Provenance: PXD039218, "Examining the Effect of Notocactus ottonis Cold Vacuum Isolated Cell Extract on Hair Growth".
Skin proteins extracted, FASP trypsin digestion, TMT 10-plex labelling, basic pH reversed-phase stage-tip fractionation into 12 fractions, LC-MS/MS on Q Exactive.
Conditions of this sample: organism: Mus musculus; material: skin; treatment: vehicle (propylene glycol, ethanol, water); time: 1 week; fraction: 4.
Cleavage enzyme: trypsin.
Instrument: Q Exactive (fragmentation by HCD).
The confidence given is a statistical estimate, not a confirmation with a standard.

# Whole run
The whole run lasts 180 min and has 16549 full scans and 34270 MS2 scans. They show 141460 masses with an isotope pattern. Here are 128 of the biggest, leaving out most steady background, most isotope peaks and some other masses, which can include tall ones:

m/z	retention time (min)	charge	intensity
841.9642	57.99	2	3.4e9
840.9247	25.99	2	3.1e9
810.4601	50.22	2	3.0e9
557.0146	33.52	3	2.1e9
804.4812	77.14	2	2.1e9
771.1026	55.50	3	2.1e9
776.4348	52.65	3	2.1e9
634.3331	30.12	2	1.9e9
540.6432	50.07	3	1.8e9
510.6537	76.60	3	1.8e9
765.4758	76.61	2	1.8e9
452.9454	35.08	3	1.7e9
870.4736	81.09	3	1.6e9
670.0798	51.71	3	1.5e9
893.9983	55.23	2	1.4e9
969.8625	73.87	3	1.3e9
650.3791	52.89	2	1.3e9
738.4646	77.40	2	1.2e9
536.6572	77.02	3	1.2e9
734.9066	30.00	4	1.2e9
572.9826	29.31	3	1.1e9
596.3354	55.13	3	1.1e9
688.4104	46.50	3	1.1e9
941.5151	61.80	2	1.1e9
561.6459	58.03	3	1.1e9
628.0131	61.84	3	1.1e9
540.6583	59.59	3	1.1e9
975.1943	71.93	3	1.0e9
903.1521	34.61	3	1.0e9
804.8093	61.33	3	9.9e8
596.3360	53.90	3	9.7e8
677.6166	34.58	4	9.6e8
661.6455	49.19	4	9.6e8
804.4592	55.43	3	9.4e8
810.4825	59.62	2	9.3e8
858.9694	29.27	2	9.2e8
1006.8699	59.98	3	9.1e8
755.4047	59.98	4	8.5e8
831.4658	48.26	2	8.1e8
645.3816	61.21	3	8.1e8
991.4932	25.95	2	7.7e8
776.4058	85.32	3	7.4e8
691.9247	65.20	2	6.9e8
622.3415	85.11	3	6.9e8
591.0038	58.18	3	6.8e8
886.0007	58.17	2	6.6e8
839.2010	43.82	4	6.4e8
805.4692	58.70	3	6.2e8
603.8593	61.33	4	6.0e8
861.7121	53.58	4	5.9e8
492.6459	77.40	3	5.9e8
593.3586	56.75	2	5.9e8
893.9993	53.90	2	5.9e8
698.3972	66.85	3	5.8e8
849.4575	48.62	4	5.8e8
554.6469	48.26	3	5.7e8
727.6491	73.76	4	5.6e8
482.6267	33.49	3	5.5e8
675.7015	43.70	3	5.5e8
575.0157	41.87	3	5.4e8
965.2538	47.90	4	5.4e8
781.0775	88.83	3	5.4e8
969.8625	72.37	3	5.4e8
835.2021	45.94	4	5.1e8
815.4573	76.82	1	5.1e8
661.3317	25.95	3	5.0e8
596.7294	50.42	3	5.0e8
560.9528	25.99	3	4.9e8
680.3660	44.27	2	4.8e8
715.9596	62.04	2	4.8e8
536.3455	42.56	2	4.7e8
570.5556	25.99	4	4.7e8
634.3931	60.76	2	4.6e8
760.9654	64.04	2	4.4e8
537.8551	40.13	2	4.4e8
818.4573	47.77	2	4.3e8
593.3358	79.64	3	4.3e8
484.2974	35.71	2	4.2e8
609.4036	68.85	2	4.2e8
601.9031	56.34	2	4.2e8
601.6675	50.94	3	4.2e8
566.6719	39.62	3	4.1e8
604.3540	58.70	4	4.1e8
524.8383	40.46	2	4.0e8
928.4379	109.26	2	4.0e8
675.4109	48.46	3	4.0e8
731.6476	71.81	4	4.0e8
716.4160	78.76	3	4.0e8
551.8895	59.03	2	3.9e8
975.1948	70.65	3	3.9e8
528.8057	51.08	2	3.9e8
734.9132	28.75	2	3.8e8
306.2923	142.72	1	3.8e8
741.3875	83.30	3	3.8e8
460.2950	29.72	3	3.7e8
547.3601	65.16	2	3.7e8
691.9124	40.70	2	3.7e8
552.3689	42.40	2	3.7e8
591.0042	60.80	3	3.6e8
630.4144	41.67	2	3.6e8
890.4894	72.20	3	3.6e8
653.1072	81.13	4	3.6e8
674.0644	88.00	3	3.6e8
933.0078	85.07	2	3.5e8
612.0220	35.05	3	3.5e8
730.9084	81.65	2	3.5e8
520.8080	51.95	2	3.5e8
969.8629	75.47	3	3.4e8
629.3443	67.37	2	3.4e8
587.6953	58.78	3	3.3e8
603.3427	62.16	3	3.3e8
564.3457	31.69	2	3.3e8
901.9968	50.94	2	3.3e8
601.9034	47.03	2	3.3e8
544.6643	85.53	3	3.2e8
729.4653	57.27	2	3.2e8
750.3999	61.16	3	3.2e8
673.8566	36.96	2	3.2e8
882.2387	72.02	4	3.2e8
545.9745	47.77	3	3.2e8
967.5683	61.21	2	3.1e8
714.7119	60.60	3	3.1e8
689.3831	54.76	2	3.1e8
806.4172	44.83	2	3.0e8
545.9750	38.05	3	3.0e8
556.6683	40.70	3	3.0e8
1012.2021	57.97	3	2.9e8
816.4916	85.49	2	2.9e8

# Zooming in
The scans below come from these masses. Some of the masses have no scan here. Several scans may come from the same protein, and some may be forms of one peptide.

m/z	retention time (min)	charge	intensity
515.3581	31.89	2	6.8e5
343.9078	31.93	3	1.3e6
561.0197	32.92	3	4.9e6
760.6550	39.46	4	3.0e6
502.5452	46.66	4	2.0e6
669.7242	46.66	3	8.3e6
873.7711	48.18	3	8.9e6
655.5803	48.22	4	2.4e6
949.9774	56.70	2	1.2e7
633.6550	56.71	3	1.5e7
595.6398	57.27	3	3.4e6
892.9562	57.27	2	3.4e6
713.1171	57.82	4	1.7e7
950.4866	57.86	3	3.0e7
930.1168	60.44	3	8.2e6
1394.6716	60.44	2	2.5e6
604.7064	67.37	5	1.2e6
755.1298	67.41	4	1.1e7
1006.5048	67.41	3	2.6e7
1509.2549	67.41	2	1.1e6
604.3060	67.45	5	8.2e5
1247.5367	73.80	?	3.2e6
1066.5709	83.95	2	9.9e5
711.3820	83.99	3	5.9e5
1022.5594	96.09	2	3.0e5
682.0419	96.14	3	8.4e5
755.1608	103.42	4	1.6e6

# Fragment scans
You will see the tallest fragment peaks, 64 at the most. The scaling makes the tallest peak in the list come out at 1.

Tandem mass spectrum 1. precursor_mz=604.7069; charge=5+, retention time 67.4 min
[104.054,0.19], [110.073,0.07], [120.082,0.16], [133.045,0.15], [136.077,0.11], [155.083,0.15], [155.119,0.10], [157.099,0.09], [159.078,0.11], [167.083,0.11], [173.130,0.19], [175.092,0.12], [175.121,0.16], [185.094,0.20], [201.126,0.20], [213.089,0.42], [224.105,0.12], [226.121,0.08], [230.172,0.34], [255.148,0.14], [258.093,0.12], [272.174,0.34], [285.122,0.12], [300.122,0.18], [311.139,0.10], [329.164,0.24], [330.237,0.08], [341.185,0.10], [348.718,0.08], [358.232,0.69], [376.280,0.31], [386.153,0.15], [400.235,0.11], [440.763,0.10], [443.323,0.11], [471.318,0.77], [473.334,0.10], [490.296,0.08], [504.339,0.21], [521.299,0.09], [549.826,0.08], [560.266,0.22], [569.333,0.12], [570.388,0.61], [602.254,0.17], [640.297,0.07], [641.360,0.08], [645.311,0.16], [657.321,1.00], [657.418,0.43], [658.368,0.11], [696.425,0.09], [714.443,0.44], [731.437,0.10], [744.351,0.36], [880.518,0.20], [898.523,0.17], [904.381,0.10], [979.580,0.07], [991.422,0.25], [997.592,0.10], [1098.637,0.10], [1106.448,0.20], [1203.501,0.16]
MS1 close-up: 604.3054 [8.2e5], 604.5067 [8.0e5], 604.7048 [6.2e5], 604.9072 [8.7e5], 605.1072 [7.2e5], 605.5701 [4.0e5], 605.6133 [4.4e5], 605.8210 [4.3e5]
Identified fragments: 104.054 = imm(M) | 133.045 = imm(C(cam)) | 155.083 = int. GP | 157.099 = int. PS-CO | 159.078 = int. TG | 167.083 = int. PS-H2O | 173.130 = int. VT-CO | 175.121 = y1 | 185.094 = int. PS | 201.126 = int. VT | 213.089 = int. PD | 226.121 = int. QP | 230.172 = intact tag | 255.148 = y2-NH3 | 258.093 = int. PC[+57.0215] | 272.174 = y2 | 300.122 = int. PDS | 329.164 = y5²⁺ | 330.237 = a1 | 341.185 = int. VSGP | 358.232 = b1 | 386.153 = int. PC[+57.0215]Q | 400.235 = y3 | 443.323 = a2 | 471.318 = b2 | 560.266 = y4 | 570.388 = b3 | 602.254 = y10²⁺ | 640.297 = y5-NH3 | 657.321 = y5 | 657.418 = b4 | 696.425 = b5-H2O | 714.443 = b5 | 744.351 = y6 | 880.518 = b7-H2O | 898.523 = b7 | 904.381 = y7 | 979.580 = b8-H2O | 991.422 = y8 | 997.592 = b8 | 1098.637 = b9 | 1106.448 = y9 | 1203.501 = y10
Match: [+229.1629]-QIVSGPSVTGGSITVMAPDSC[+57.0215]SPC[+57.0215]QPR selected as M+2 (high, 99%)

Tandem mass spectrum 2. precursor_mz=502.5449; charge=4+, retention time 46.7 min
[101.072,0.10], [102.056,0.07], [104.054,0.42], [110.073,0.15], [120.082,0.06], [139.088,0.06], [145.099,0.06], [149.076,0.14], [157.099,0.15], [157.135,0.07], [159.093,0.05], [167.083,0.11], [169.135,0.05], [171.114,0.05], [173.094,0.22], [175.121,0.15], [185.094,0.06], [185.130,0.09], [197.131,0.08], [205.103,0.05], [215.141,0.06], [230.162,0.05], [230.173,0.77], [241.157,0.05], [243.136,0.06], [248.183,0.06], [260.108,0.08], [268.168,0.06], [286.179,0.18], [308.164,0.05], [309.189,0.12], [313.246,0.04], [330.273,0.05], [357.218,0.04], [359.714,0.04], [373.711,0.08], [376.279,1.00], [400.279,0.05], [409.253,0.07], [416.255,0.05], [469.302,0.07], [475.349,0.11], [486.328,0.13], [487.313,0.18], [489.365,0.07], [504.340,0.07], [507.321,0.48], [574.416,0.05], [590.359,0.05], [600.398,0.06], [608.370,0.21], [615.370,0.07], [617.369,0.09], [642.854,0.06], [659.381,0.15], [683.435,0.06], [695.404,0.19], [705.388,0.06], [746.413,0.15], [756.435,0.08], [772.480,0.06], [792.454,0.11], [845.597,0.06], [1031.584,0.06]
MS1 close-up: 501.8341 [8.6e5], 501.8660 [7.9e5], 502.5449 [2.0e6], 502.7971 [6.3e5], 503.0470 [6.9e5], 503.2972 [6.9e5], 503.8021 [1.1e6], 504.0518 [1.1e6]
Identified fragments: 101.072 = imm(Q) | 102.056 = imm(E) | 104.054 = imm(M) | 230.173 = intact tag | 260.108 = b2 | 268.168 = int. ITA-H2O | 286.179 = int. ITA | 309.189 = b3²⁺ | 357.218 = int. TALA | 373.711 = b4²⁺ | 376.279 = y1 | 507.321 = y2 | 590.359 = y3-H2O | 600.398 = int. K[+229.1629]EI | 608.370 = y3 | 615.370 = int. QK[+229.1629]E | 617.369 = b3 | 695.404 = y4 | 746.413 = b4 | 792.454 = y5 | 1031.584 = b7
Match: MQK[+229.1629]EITALAPSTMK[+229.1629] (high, 99%)

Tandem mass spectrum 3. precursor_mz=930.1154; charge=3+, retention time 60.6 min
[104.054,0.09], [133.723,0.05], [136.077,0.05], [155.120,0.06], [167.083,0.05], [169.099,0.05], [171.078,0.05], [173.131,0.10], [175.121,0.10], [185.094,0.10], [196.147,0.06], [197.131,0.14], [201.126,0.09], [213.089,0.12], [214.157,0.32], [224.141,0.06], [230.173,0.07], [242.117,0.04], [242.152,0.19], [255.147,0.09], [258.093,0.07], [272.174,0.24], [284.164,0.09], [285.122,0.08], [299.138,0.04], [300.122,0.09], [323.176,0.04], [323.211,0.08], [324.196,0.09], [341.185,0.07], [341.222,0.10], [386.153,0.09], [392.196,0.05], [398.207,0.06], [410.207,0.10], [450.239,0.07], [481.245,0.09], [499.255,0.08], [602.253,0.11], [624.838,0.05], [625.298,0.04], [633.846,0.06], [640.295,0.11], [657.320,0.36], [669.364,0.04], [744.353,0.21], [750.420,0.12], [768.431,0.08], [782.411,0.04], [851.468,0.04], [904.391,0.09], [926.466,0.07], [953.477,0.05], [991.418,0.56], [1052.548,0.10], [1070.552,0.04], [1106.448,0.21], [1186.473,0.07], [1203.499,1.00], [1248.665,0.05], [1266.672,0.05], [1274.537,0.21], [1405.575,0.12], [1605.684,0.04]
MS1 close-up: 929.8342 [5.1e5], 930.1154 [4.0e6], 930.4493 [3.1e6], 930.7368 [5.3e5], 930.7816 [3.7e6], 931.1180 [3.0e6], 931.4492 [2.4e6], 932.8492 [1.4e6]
Identified fragments: 104.054 = imm(M) | 167.083 = int. PS-H2O | 169.099 = int. AP | 173.131 = int. VT-CO | 175.121 = y1 | 185.094 = int. PS | 201.126 = int. VT | 213.089 = int. PD | 214.157 = a2 | 224.141 = b2-H2O | 242.117 = int. SGP | 242.152 = b2 | 255.147 = y2-NH3 | 258.093 = int. PC[+57.0215] | 272.174 = y2 | 284.164 = int. PSV | 300.122 = int. PDS | 323.211 = b3-H2O | 324.196 = b3-NH3 | 341.185 = int. VSGP | 341.222 = b3 | 386.153 = int. PC[+57.0215]Q | 499.255 = int. PSVTGG | 602.253 = y10²⁺ | 640.295 = y5-NH3 | 657.320 = y5 | 669.364 = b7 | 744.353 = y6 | 750.420 = b8-H2O | 768.431 = b8 | 851.468 = b9-H2O | 904.391 = y7 | 991.418 = y8 | 1052.548 = b12-H2O | 1070.552 = b12 | 1106.448 = y9 | 1186.473 = y10-NH3 | 1203.499 = y10 | 1266.672 = b14-H2O | 1274.537 = y11 | 1405.575 = y12 | 1605.684 = y14
Match: QIVSGPSVTGGSITVMAPDSC[+57.0215]SPC[+57.0215]QPR (high, 99%)

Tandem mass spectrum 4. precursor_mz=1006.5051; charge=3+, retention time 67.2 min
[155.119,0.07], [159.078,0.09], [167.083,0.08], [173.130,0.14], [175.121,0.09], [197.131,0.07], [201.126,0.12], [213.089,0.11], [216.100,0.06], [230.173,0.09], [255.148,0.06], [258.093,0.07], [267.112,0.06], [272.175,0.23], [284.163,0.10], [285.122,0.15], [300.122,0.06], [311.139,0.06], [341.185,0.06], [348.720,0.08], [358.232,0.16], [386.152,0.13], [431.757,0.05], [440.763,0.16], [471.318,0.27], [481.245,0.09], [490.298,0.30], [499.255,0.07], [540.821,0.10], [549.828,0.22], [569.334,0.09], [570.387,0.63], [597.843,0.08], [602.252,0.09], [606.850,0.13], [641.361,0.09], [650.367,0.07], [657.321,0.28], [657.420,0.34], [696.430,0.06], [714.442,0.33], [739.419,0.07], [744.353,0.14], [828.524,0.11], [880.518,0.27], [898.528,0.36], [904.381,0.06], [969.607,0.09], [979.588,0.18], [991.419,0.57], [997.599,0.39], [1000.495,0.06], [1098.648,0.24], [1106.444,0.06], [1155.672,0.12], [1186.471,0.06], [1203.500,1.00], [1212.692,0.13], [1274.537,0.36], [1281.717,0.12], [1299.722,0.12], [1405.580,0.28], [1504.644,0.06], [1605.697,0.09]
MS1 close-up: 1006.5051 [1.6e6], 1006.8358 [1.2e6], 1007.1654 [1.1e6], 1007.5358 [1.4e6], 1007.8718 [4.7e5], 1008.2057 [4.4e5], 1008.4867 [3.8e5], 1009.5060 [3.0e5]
Relative to scan 3, the neutral mass is about 229.17 Da heavier. Recurring here: that scan's y7, y8, y9, y10, y10²⁺, y11, y12 and y14. Shifted by that mass: that scan's b2 to 471.318, b3 to 570.387, b7 to 898.528, b8 to 997.599, b12 to 1299.722.
Identified fragments: 159.078 = int. TG | 173.130 = int. VT-CO | 175.121 = y1 | 201.126 = int. VT | 213.089 = int. PD | 216.100 = int. TGG | 230.173 = intact tag | 255.148 = y2-NH3 | 258.093 = int. PC[+57.0215] | 272.175 = y2 | 284.163 = int. PSV | 300.122 = int. PDS | 341.185 = int. VSGP | 358.232 = b1 | 386.152 = int. PC[+57.0215]Q | 471.318 = b2 | 499.255 = int. PSVTGG | 570.387 = b3 | 602.252 = y10²⁺ | 657.321 = y5 | 657.420 = b4 | 696.430 = b5-H2O | 714.442 = b5 | 744.353 = y6 | 880.518 = b7-H2O | 898.528 = b7 | 904.381 = y7 | 969.607 = a8 | 979.588 = b8-H2O | 991.419 = y8 | 997.599 = b8 | 1000.495 = p-H2O³⁺ | 1098.648 = b9 | 1106.444 = y9 | 1155.672 = b10 | 1186.471 = y10-NH3 | 1203.500 = y10 | 1212.692 = b11 | 1274.537 = y11 | 1281.717 = b12-H2O | 1299.722 = b12 | 1405.580 = y12 | 1504.644 = y13 | 1605.697 = y14
Match: [+229.1629]-QIVSGPSVTGGSITVMAPDSC[+57.0215]SPC[+57.0215]QPR (high, 99%)

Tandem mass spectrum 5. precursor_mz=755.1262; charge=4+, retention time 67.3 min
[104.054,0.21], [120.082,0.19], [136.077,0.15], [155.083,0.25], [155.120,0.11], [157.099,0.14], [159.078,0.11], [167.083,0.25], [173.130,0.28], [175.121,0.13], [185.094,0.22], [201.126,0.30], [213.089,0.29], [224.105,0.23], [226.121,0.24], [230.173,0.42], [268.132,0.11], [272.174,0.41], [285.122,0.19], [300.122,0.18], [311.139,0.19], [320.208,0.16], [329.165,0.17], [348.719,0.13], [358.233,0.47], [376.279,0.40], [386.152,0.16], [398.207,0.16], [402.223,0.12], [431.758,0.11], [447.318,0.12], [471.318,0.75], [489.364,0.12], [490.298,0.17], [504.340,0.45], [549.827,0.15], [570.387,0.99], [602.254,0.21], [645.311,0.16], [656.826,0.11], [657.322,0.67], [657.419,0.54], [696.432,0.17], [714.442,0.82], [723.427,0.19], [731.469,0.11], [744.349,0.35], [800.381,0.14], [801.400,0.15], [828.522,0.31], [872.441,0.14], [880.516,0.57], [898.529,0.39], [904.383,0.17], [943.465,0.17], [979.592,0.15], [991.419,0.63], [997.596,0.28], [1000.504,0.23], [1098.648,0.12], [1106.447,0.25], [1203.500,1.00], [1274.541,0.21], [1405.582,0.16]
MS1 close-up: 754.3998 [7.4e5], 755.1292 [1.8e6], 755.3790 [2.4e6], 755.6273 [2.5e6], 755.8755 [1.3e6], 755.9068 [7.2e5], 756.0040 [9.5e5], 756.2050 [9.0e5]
The same neutral mass as scan 4, in a different charge state and at about the same time. Shared peaks include scan 4's y6, y7, y8, y9, y10, y10²⁺, y11 and y12.
Identified fragments: 104.054 = imm(M) | 155.083 = int. GP | 157.099 = int. PS-CO | 159.078 = int. TG | 167.083 = int. PS-H2O | 173.130 = int. VT-CO | 175.121 = y1 | 185.094 = int. PS | 201.126 = int. VT | 213.089 = int. PD | 226.121 = int. QP | 230.173 = intact tag | 272.174 = y2 | 300.122 = int. PDS | 329.165 = y5²⁺ | 358.233 = b1 | 386.152 = int. PC[+57.0215]Q | 471.318 = b2 | 570.387 = b3 | 602.254 = y10²⁺ | 657.322 = y5 | 657.419 = b4 | 696.432 = b5-H2O | 714.442 = b5 | 744.349 = y6 | 880.516 = b7-H2O | 898.529 = b7 | 904.383 = y7 | 979.592 = b8-H2O | 991.419 = y8 | 997.596 = b8 | 1098.648 = b9 | 1106.447 = y9 | 1203.500 = y10 | 1274.541 = y11 | 1405.582 = y12
Match: [+229.1629]-QIVSGPSVTGGSITVMAPDSC[+57.0215]SPC[+57.0215]QPR (fairly high, 90%)

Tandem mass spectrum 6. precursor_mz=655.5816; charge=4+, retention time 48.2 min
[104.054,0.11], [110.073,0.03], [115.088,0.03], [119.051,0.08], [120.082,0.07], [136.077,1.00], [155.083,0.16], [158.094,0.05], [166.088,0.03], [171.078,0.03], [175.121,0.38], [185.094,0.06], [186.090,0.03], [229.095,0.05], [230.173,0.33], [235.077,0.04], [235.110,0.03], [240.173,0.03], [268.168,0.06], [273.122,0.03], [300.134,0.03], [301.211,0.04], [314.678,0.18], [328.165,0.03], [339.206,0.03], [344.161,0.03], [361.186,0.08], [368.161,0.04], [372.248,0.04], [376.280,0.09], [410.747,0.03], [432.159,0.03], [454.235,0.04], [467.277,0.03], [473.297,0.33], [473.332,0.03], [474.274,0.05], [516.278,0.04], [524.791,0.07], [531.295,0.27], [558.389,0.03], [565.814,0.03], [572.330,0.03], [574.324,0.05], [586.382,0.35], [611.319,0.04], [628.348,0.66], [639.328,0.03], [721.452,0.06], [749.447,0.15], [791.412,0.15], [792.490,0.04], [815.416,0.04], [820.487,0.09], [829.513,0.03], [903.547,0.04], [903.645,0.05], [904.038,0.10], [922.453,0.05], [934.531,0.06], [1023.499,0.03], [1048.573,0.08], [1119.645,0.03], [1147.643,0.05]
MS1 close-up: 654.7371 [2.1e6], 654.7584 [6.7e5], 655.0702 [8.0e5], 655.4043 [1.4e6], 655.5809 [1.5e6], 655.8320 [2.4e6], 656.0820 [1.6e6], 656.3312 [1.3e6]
Identified fragments: 104.054 = imm(M) | 136.077 = imm(Y) | 155.083 = int. PG | 158.094 = y1-NH3 | 175.121 = y1 | 186.090 = int. AN | 229.095 = int. NN | 230.173 = intact tag | 235.077 = int. M[+15.9949]S | 235.110 = int. YA | 268.168 = int. PGI | 273.122 = y2-NH3 | 300.134 = int. ANN | 314.678 = y6²⁺ | 328.165 = int. NNV | 339.206 = int. PGIA | 344.161 = y3-NH3 | 361.186 = y3 | 410.747 = b5²⁺ | 454.235 = int. PGIAD | 473.297 = b2 | 474.274 = y4 | 516.278 = b7-NH3²⁺ | 524.791 = b7²⁺ | 531.295 = y5 | 558.389 = a3 | 565.814 = b8-NH3²⁺ | 574.324 = b8²⁺ | 586.382 = b3 | 611.319 = y6-NH3 | 628.348 = y6 | 639.328 = b9-NH3²⁺ | 721.452 = a4 | 749.447 = b4 | 791.412 = y7 | 792.490 = a5 | 820.487 = b5 | 922.453 = y8 | 934.531 = b6 | 1023.499 = y9 | 1048.573 = b7 | 1119.645 = a8 | 1147.643 = b8
Match: K[+229.1629]DLYANNVM[+15.9949]SGGTTMYPGIADR (medium, 75%) or [+229.1629]-KDLYANNVM[+15.9949]SGGTTMYPGIADR (very low, 25%)
These differ only in where the modification sits.

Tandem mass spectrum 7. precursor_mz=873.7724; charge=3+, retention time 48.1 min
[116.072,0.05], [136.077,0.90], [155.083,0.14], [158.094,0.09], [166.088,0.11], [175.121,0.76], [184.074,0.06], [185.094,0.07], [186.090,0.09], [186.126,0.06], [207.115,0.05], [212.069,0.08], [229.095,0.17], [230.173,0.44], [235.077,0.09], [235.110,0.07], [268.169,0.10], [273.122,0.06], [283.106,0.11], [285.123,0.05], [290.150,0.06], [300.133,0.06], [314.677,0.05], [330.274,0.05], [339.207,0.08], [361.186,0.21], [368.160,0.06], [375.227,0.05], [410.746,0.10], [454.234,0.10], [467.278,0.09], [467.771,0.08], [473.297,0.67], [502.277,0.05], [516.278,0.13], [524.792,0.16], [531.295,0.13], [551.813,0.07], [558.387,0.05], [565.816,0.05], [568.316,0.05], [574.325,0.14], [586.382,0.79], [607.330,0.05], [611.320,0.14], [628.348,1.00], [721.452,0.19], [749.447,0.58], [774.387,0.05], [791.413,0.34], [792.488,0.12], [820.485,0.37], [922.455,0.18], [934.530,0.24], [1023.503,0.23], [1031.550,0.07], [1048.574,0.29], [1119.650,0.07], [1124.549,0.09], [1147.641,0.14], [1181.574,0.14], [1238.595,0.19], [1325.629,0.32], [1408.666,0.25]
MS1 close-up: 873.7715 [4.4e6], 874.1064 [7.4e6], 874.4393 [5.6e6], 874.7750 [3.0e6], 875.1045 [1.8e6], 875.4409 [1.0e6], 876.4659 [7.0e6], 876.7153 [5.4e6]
Identified fragments: 136.077 = imm(Y) | 155.083 = int. PG | 158.094 = y1-NH3 | 175.121 = y1 | 186.090 = int. AN | 207.115 = int. YA-CO | 229.095 = int. NN | 230.173 = intact tag | 235.077 = int. M[+15.9949]S | 235.110 = int. YA | 268.169 = int. PGI | 273.122 = y2-NH3 | 290.150 = y2 | 300.133 = int. ANN | 314.677 = y6²⁺ | 330.274 = a1 | 339.207 = int. PGIA | 361.186 = y3 | 375.227 = b4²⁺ | 410.746 = b5²⁺ | 454.234 = int. PGIAD | 467.771 = b6²⁺ | 473.297 = b2 | 516.278 = b7-NH3²⁺ | 524.792 = b7²⁺ | 531.295 = y5 | 558.387 = a3 | 565.816 = b8-NH3²⁺ | 574.325 = b8²⁺ | 586.382 = b3 | 611.320 = y6-NH3 | 628.348 = y6 | 721.452 = a4 | 749.447 = b4 | 774.387 = y7-NH3 | 791.413 = y7 | 792.488 = a5 | 820.485 = b5 | 922.455 = y8 | 934.530 = b6 | 1023.503 = y9 | 1031.550 = b7-NH3 | 1048.574 = b7 | 1119.650 = a8 | 1124.549 = y10 | 1147.641 = b8 | 1181.574 = y11 | 1238.595 = y12 | 1325.629 = y13 | 1408.666 = y14-CH4SO
Match: K[+229.1629]DLYANNVM[+15.9949]SGGTTMYPGIADR (fairly high, 90%) or [+229.1629]-KDLYANNVM[+15.9949]SGGTTMYPGIADR (very low, 10%)
These differ only in where the modification sits.

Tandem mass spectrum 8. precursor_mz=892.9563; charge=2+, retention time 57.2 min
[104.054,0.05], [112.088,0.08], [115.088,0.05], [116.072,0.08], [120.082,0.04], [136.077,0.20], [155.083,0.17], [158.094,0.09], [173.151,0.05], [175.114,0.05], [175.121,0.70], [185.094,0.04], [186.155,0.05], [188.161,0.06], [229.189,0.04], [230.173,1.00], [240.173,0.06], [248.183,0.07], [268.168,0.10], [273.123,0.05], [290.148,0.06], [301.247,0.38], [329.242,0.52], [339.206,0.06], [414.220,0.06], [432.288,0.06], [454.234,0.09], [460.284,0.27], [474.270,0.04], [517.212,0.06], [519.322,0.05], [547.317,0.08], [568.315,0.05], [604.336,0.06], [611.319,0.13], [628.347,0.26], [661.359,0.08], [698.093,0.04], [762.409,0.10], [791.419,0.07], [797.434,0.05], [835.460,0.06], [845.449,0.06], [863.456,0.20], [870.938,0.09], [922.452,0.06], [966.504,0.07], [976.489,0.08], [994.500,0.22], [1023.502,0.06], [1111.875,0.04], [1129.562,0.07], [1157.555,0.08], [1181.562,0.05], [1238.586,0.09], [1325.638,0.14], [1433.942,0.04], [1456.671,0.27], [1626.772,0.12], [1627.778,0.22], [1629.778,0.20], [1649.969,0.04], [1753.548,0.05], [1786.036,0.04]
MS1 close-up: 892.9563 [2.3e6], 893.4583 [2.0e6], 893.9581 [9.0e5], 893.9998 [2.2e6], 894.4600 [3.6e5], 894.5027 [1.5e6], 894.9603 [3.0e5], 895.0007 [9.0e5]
Against scan 7, the neutral mass is about 834.40 Da lighter. Shared peaks include that scan's y2, y6, y7, y8, y9, y11, y12 and y13.
Identified fragments: 104.054 = imm(M) | 112.088 = imm(R-NH3) | 136.077 = imm(Y) | 155.083 = int. PG | 158.094 = y1-NH3 | 175.121 = y1 | 230.173 = intact tag | 268.168 = int. PGI | 273.123 = y2-NH3 | 290.148 = y2 | 301.247 = a1 | 329.242 = b1 | 339.206 = int. PGIA | 432.288 = a2 | 454.234 = int. PGIAD | 460.284 = b2 | 474.270 = y4 | 519.322 = a3 | 547.317 = b3 | 604.336 = b4 | 611.319 = y6-NH3 | 628.347 = y6 | 661.359 = b5 | 762.409 = b6 | 791.419 = y7 | 835.460 = a7 | 845.449 = b7-H2O | 863.456 = b7 | 922.452 = y8 | 966.504 = a8 | 976.489 = b8-H2O | 994.500 = b8 | 1023.502 = y9 | 1129.562 = a9 | 1157.555 = b9 | 1181.562 = y11 | 1238.586 = y12 | 1325.638 = y13 | 1456.671 = y14
Match: [+229.1629]-VMSGGTTMYPGIADR (high, 99%)

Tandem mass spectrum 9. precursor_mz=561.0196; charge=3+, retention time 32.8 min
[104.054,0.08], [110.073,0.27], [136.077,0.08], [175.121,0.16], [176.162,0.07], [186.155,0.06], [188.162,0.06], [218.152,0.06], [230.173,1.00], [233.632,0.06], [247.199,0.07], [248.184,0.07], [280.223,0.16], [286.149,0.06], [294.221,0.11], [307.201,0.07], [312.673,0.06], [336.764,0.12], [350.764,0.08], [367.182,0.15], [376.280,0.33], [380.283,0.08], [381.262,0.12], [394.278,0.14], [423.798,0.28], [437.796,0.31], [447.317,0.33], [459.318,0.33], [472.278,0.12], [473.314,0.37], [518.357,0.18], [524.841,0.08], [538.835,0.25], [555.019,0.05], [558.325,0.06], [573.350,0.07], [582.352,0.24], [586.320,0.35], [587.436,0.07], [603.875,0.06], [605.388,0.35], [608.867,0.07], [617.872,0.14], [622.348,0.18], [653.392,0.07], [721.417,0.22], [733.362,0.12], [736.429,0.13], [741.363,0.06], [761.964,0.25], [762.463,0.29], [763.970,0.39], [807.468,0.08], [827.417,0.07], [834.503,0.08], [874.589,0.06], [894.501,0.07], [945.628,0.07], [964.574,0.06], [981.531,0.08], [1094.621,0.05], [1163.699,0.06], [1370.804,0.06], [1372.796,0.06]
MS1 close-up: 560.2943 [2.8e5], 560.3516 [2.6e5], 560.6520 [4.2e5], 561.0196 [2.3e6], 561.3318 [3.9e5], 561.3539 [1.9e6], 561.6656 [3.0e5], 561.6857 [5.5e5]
Identified fragments: 104.054 = imm(M) | 230.173 = intact tag | 294.221 = b1²⁺ | 350.764 = b2²⁺ | 376.280 = y1 | 394.278 = b3²⁺ | 437.796 = b4²⁺ | 447.317 = y2 | 473.314 = b5²⁺ | 518.357 = y3 | 538.835 = b6²⁺ | 555.019 = p-H2O³⁺ | 573.350 = b7-H2O²⁺ | 582.352 = b7²⁺ | 587.436 = b1 | 605.388 = y4 | 608.867 = b8-H2O²⁺ | 617.872 = b8²⁺ | 653.392 = b9²⁺ | 736.429 = y5 | 807.468 = y6 | 874.589 = b4 | 894.501 = y7 | 945.628 = b5 | 981.531 = y8 | 1094.621 = y9 | 1163.699 = b7
Match: [+229.1629]-K[+229.1629]LSSAMSAAK[+229.1629] (high, 99%)

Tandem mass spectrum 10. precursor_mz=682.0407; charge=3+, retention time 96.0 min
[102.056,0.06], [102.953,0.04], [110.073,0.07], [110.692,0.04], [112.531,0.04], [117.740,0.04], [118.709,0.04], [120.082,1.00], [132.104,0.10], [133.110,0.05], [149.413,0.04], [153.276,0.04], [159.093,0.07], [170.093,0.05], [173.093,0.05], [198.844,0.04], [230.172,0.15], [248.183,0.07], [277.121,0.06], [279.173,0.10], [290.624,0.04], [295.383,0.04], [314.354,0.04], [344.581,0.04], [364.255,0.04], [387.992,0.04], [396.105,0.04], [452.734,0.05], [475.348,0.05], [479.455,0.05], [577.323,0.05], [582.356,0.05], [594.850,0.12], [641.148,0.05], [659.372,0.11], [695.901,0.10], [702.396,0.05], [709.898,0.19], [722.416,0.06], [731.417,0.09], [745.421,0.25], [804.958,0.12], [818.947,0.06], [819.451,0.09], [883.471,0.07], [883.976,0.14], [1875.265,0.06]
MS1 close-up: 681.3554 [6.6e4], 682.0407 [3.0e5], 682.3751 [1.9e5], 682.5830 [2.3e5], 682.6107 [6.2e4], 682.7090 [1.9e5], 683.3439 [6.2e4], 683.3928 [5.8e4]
Identified fragments: 102.056 = imm(E) | 120.082 = imm(F) | 132.104 = y1 | 173.093 = int. TA | 230.172 = intact tag | 277.121 = int. FE | 279.173 = y2 | 594.850 = b6²⁺ | 659.372 = b7²⁺ | 702.396 = b4 | 709.898 = b8²⁺ | 745.421 = b9²⁺ | 818.947 = b10²⁺ | 819.451 = b10²⁺+i | 883.471 = b11²⁺ | 883.976 = b11²⁺+i
Match: [+229.1629]-ELTEEK[+229.1629]ETAFEFL (high, 99%)

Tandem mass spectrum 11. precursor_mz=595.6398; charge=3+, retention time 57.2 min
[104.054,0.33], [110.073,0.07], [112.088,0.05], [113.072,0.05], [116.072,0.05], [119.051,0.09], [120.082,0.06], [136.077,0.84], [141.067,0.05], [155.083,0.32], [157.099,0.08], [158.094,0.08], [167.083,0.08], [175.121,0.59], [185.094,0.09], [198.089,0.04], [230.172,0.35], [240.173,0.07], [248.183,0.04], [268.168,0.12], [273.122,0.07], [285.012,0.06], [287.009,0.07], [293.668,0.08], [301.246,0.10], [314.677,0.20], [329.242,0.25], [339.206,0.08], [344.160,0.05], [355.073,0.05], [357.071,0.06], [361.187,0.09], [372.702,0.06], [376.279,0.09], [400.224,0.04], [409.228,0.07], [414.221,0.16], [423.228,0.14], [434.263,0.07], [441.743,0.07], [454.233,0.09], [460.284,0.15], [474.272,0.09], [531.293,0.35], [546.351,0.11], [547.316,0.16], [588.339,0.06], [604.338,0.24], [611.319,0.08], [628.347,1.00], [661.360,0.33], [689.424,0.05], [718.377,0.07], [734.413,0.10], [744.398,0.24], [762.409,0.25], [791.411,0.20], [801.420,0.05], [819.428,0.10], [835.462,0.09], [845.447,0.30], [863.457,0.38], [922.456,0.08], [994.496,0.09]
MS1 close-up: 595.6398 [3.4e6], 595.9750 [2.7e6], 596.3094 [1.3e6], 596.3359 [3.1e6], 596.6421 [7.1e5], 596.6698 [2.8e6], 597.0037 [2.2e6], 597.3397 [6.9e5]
Same neutral mass as scan 8, in a different charge state and at about the same time. The peaks in common include scan 8's b6, b7, b8, y1, y4, y6, y7 and y8.
Identified fragments: 104.054 = imm(M) | 112.088 = imm(R-NH3) | 136.077 = imm(Y) | 155.083 = int. PG | 158.094 = y1-NH3 | 175.121 = y1 | 230.172 = intact tag | 268.168 = int. PGI | 273.122 = y2-NH3 | 301.246 = a1 | 314.677 = y6²⁺ | 329.242 = b1 | 339.206 = int. PGIA | 344.160 = y3-NH3 | 361.187 = y3 | 454.233 = int. PGIAD | 460.284 = b2 | 474.272 = y4 | 531.293 = y5 | 547.316 = b3 | 604.338 = b4 | 611.319 = y6-NH3 | 628.347 = y6 | 661.360 = b5 | 734.413 = a6 | 744.398 = b6-H2O | 762.409 = b6 | 791.411 = y7 | 835.462 = a7 | 845.447 = b7-H2O | 863.457 = b7 | 922.456 = y8 | 994.496 = b8
Match: [+229.1629]-VMSGGTTMYPGIADR (high, 99%)

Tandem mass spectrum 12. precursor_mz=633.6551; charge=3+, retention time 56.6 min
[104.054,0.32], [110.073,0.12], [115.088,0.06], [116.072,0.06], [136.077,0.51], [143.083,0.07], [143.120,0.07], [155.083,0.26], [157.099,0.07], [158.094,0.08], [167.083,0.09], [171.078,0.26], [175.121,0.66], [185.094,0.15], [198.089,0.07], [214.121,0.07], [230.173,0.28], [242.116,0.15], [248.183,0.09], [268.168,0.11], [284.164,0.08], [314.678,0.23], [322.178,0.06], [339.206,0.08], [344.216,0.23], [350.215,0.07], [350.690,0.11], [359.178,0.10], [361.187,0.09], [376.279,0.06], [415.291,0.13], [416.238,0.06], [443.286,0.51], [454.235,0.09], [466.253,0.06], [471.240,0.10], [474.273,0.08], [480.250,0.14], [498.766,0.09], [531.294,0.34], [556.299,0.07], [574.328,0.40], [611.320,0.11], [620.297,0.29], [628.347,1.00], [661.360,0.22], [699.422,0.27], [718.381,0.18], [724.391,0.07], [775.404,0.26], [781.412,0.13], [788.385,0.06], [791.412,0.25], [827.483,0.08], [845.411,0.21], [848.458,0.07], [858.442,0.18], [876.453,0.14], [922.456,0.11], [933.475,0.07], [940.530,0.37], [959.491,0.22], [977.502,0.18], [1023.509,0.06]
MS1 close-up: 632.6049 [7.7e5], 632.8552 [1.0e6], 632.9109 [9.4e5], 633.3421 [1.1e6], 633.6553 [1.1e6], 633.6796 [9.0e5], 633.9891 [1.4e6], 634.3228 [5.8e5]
Compared with scan 8, the neutral mass is about 114.05 Da heavier. The peaks in common include that scan's y1, y4, y6, y7, y8 and y9. Moved by the same mass: that scan's b1 to 443.286 (b2 here), b2 to 574.328 (b3 here), b3 to 661.360 (b4 here), b4 to 718.381 (b5 here), b5 to 775.404 (b6 here).
Identified fragments: 104.054 = imm(M) | 136.077 = imm(Y) | 155.083 = int. PG | 158.094 = y1-NH3 | 175.121 = y1 | 230.173 = intact tag | 268.168 = int. PGI | 314.678 = y6²⁺ | 339.206 = int. PGIA | 344.216 = b1 | 361.187 = y3 | 415.291 = a2 | 443.286 = b2 | 454.235 = int. PGIAD | 474.273 = y4 | 531.294 = y5 | 574.328 = b3 | 611.320 = y6-NH3 | 628.347 = y6 | 661.360 = b4 | 718.381 = b5 | 775.404 = b6 | 791.412 = y7 | 848.458 = a7 | 858.442 = b7-H2O | 876.453 = b7 | 922.456 = y8 | 959.491 = b8-H2O | 977.502 = b8 | 1023.509 = y9
Match: [+229.1629]-NVMSGGTTMYPGIADR (high, 99%)

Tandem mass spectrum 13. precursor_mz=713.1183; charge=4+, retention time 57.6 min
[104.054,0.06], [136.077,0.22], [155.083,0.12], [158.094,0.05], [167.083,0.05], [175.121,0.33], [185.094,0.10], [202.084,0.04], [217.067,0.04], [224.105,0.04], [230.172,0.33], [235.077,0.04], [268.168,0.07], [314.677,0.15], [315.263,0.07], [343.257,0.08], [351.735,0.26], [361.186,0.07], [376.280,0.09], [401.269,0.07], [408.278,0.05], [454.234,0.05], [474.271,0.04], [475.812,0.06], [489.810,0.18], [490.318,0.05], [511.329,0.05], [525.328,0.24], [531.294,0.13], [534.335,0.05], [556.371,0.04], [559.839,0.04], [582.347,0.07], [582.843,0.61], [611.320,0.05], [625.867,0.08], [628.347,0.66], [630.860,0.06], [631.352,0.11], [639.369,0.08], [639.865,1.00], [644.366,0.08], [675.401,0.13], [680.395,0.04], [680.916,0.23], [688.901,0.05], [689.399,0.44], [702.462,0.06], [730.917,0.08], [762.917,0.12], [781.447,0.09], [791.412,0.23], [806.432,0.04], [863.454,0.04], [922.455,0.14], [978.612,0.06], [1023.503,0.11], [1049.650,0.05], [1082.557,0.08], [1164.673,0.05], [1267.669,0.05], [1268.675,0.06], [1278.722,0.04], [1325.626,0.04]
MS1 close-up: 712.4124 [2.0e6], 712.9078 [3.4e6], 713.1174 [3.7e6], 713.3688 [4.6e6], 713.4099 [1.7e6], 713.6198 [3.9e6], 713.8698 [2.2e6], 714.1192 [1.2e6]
Relative to scan 7, this peptide measures about 230.15 Da heavier. The peaks in common include scan 7's y3, y5, y6, y6²⁺, y7, y8, y9 and y13. Shifted by that mass, divided by the ion's charge: that scan's b6 to 1164.673, b6²⁺ to 582.843, b7 to 1278.722, b7²⁺ to 639.865, b8²⁺ to 689.399.
Identified fragments: 104.054 = imm(M) | 136.077 = imm(Y) | 155.083 = int. PG | 158.094 = y1-NH3 | 175.121 = y1 | 202.084 = int. SGG | 217.067 = int. M[+15.9949]S-H2O | 230.172 = intact tag | 235.077 = int. M[+15.9949]S | 268.168 = int. PGI | 314.677 = y6²⁺ | 351.735 = b2²⁺ | 361.186 = y3 | 408.278 = b3²⁺ | 454.234 = int. PGIAD | 474.271 = y4 | 489.810 = b4²⁺ | 525.328 = b5²⁺ | 531.294 = y5 | 582.843 = b6²⁺ | 611.320 = y6-NH3 | 628.347 = y6 | 630.860 = b7-H2O²⁺ | 631.352 = b7-NH3²⁺ | 639.865 = b7²⁺ | 680.395 = b8-H2O²⁺ | 689.399 = b8²⁺ | 702.462 = b2 | 762.917 = b9²⁺ | 791.412 = y7 | 806.432 = b10²⁺ | 863.454 = b12²⁺ | 922.455 = y8 | 978.612 = b4 | 1023.503 = y9 | 1049.650 = b5 | 1164.673 = b6 | 1278.722 = b7 | 1325.626 = y13
Match: [+229.1629]-K[+229.1629]DLYAN[+0.9840]NVM[+15.9949]SGGTTMYPGIADR (fairly high, 95%)

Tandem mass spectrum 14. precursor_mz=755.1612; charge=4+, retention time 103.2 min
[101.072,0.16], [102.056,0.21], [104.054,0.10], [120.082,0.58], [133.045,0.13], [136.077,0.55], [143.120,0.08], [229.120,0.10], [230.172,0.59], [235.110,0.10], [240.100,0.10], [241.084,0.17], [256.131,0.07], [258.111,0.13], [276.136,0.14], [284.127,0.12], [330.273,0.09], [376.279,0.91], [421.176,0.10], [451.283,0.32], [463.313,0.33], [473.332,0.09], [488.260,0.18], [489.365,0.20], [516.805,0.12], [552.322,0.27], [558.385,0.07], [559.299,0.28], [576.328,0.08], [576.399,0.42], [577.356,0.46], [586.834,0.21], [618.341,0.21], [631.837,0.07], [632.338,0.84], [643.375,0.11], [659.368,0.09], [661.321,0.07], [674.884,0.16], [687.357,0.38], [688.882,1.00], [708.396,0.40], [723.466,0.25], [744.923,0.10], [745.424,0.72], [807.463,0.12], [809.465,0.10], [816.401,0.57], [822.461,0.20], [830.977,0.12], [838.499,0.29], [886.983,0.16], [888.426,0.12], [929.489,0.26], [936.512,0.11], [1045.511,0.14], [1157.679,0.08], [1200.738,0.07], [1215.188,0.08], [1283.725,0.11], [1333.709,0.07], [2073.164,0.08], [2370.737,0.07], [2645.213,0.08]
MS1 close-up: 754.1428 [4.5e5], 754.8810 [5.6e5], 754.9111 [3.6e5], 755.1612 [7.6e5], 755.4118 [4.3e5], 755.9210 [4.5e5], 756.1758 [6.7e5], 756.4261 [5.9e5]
Identified fragments: 101.072 = imm(Q) | 102.056 = imm(E) | 104.054 = imm(M) | 133.045 = imm(C(cam)) | 136.077 = imm(Y) | 230.172 = intact tag | 376.279 = y1 | 421.176 = int. EYQ | 451.283 = b4²⁺ | 463.313 = y2 | 516.805 = b5²⁺ | 552.322 = b6²⁺ | 577.356 = y3 | 632.338 = b7²⁺ | 688.882 = b8²⁺ | 745.424 = b9²⁺
Match: [+229.1629]-AK[+229.1629]QDMAC[+57.0215]LIREYQEVM[+15.9949]NSK[+229.1629] (fairly high, 95%)

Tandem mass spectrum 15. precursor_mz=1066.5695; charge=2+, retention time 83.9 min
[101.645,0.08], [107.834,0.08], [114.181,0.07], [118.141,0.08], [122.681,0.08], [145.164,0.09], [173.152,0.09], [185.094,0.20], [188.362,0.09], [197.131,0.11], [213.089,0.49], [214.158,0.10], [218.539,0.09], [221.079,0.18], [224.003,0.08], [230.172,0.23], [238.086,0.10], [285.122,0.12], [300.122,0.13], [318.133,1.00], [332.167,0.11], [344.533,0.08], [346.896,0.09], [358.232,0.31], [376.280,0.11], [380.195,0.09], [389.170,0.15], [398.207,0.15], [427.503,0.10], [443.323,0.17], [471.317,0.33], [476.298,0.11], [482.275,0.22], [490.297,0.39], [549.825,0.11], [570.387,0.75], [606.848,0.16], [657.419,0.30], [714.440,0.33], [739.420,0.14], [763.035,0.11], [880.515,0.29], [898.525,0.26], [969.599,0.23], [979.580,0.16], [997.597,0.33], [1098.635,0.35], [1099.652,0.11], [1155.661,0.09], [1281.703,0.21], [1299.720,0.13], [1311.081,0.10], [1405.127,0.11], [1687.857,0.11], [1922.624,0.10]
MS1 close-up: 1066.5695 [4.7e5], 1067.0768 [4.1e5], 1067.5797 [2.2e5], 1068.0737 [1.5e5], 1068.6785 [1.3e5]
Against scan 5, this peptide measures about 885.35 Da lighter. The peaks in common include scan 5's b1, b2, b3, b4, b5, b7, b8 and b9.
Identified fragments: 185.094 = int. PS | 213.089 = int. PD | 221.079 = y2 | 230.172 = intact tag | 300.122 = y3-H2O | 318.133 = y3 | 332.167 = int. TVM | 358.232 = b1 | 389.170 = y4 | 443.323 = a2 | 471.317 = b2 | 570.387 = b3 | 657.419 = b4 | 714.440 = b5 | 880.515 = b7-H2O | 898.525 = b7 | 969.599 = a8 | 979.580 = b8-H2O | 997.597 = b8 | 1098.635 = b9 | 1155.661 = b10 | 1281.703 = b12-H2O | 1299.720 = b12
Match: [+229.1629]-QIVSGPSVTGGSITVMAPDS (high, 99%)

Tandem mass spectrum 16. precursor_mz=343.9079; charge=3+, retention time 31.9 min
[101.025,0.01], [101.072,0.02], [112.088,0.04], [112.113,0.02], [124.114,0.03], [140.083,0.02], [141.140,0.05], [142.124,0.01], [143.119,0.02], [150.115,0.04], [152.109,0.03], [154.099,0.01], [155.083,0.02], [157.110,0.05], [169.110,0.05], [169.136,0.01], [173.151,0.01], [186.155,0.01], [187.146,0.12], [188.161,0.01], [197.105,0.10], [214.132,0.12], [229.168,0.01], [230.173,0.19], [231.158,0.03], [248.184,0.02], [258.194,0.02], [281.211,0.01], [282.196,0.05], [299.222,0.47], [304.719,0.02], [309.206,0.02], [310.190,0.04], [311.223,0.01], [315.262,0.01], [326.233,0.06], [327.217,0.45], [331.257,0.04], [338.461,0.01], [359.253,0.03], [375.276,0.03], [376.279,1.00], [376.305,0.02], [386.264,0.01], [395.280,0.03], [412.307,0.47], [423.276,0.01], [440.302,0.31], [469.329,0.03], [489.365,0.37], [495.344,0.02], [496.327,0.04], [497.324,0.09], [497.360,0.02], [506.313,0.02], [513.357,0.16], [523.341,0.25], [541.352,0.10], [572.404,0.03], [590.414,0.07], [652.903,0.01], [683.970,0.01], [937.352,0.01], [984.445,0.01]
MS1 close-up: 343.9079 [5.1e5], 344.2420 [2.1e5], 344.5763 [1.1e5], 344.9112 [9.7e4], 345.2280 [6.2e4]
Identified fragments: 112.088 = imm(R-NH3) | 197.105 = b2-NH3 | 214.132 = b2 | 230.173 = intact tag | 299.222 = a3 | 309.206 = b3-H2O | 310.190 = b3-NH3 | 327.217 = b3 | 359.253 = y1-NH3 | 376.279 = y1 | 412.307 = a4 | 423.276 = b4-NH3 | 440.302 = b4 | 489.365 = y2 | 513.357 = a5 | 523.341 = b5-H2O | 541.352 = b5 | 572.404 = y3-H2O | 590.414 = y3
Match: RGILTLK[+229.1629] (high, 99%)

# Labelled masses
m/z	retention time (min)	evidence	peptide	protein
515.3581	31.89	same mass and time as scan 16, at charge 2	RGILTLK[+229.1629]	Acta1 (or a close relative)
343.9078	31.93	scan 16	RGILTLK[+229.1629]	Acta1 (or a close relative)
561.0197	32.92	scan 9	[+229.1629]-K[+229.1629]LSSAMSAAK[+229.1629]	Mdh1
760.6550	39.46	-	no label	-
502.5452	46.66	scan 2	MQK[+229.1629]EITALAPSTMK[+229.1629]	Acta1 (or a close relative)
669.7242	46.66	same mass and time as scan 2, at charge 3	MQK[+229.1629]EITALAPSTMK[+229.1629]	Acta1 (or a close relative)
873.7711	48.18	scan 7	K[+229.1629]DLYANNVM[+15.9949]SGGTTMYPGIADR (site uncertain)	Acta1
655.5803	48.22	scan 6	K[+229.1629]DLYANNVM[+15.9949]SGGTTMYPGIADR (site uncertain)	Acta1
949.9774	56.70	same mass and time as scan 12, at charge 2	[+229.1629]-NVMSGGTTMYPGIADR	Acta1
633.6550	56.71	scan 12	[+229.1629]-NVMSGGTTMYPGIADR	Acta1
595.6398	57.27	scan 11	[+229.1629]-VMSGGTTMYPGIADR	Acta1
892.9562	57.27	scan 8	[+229.1629]-VMSGGTTMYPGIADR	Acta1
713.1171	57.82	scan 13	[+229.1629]-K[+229.1629]DLYAN[+0.9840]NVM[+15.9949]SGGTTMYPGIADR	Acta1
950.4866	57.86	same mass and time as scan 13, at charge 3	[+229.1629]-K[+229.1629]DLYAN[+0.9840]NVM[+15.9949]SGGTTMYPGIADR	Acta1
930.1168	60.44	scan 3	QIVSGPSVTGGSITVMAPDSC[+57.0215]SPC[+57.0215]QPR	Krt85 (or a close relative)
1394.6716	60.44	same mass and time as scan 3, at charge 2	QIVSGPSVTGGSITVMAPDSC[+57.0215]SPC[+57.0215]QPR	Krt85 (or a close relative)
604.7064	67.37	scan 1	[+229.1629]-QIVSGPSVTGGSITVMAPDSC[+57.0215]SPC[+57.0215]QPR selected as M+2	Krt85 (or a close relative)
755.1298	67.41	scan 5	[+229.1629]-QIVSGPSVTGGSITVMAPDSC[+57.0215]SPC[+57.0215]QPR	Krt85 (or a close relative)
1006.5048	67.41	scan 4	[+229.1629]-QIVSGPSVTGGSITVMAPDSC[+57.0215]SPC[+57.0215]QPR	Krt85 (or a close relative)
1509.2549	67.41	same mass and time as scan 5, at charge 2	[+229.1629]-QIVSGPSVTGGSITVMAPDSC[+57.0215]SPC[+57.0215]QPR	Krt85 (or a close relative)
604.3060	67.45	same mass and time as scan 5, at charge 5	[+229.1629]-QIVSGPSVTGGSITVMAPDSC[+57.0215]SPC[+57.0215]QPR	Krt85 (or a close relative)
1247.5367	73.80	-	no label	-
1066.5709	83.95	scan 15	[+229.1629]-QIVSGPSVTGGSITVMAPDS	Krt85 (or a close relative)
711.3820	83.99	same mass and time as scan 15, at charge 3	[+229.1629]-QIVSGPSVTGGSITVMAPDS	Krt85 (or a close relative)
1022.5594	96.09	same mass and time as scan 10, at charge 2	[+229.1629]-ELTEEK[+229.1629]ETAFEFL	Mdh1
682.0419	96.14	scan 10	[+229.1629]-ELTEEK[+229.1629]ETAFEFL	Mdh1
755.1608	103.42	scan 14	[+229.1629]-AK[+229.1629]QDMAC[+57.0215]LIREYQEVM[+15.9949]NSK[+229.1629]	-

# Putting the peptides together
- Scans 1, 3, 4, 5 and 15: 2 peptides of Keratin, type II cuticular Hb5 (Krt85, Q9Z2T6, Mus musculus). These scans cover residues 466-492 of its 507 residues.
- Scans 2, 6, 7, 8, 11, 12, 13 and 16: 5 peptides of Actin, alpha skeletal muscle (Acta1, P68134, Mus musculus). These scans cover residues 64-70 and 293-328 of its 377 residues. 2 of the peptides could also come from a close relative.
- Scans 9 and 10: 2 peptides of Malate dehydrogenase, cytoplasmic (Mdh1, P14152, Mus musculus). These scans cover residues 239-248 and 319-331 of its 334 residues.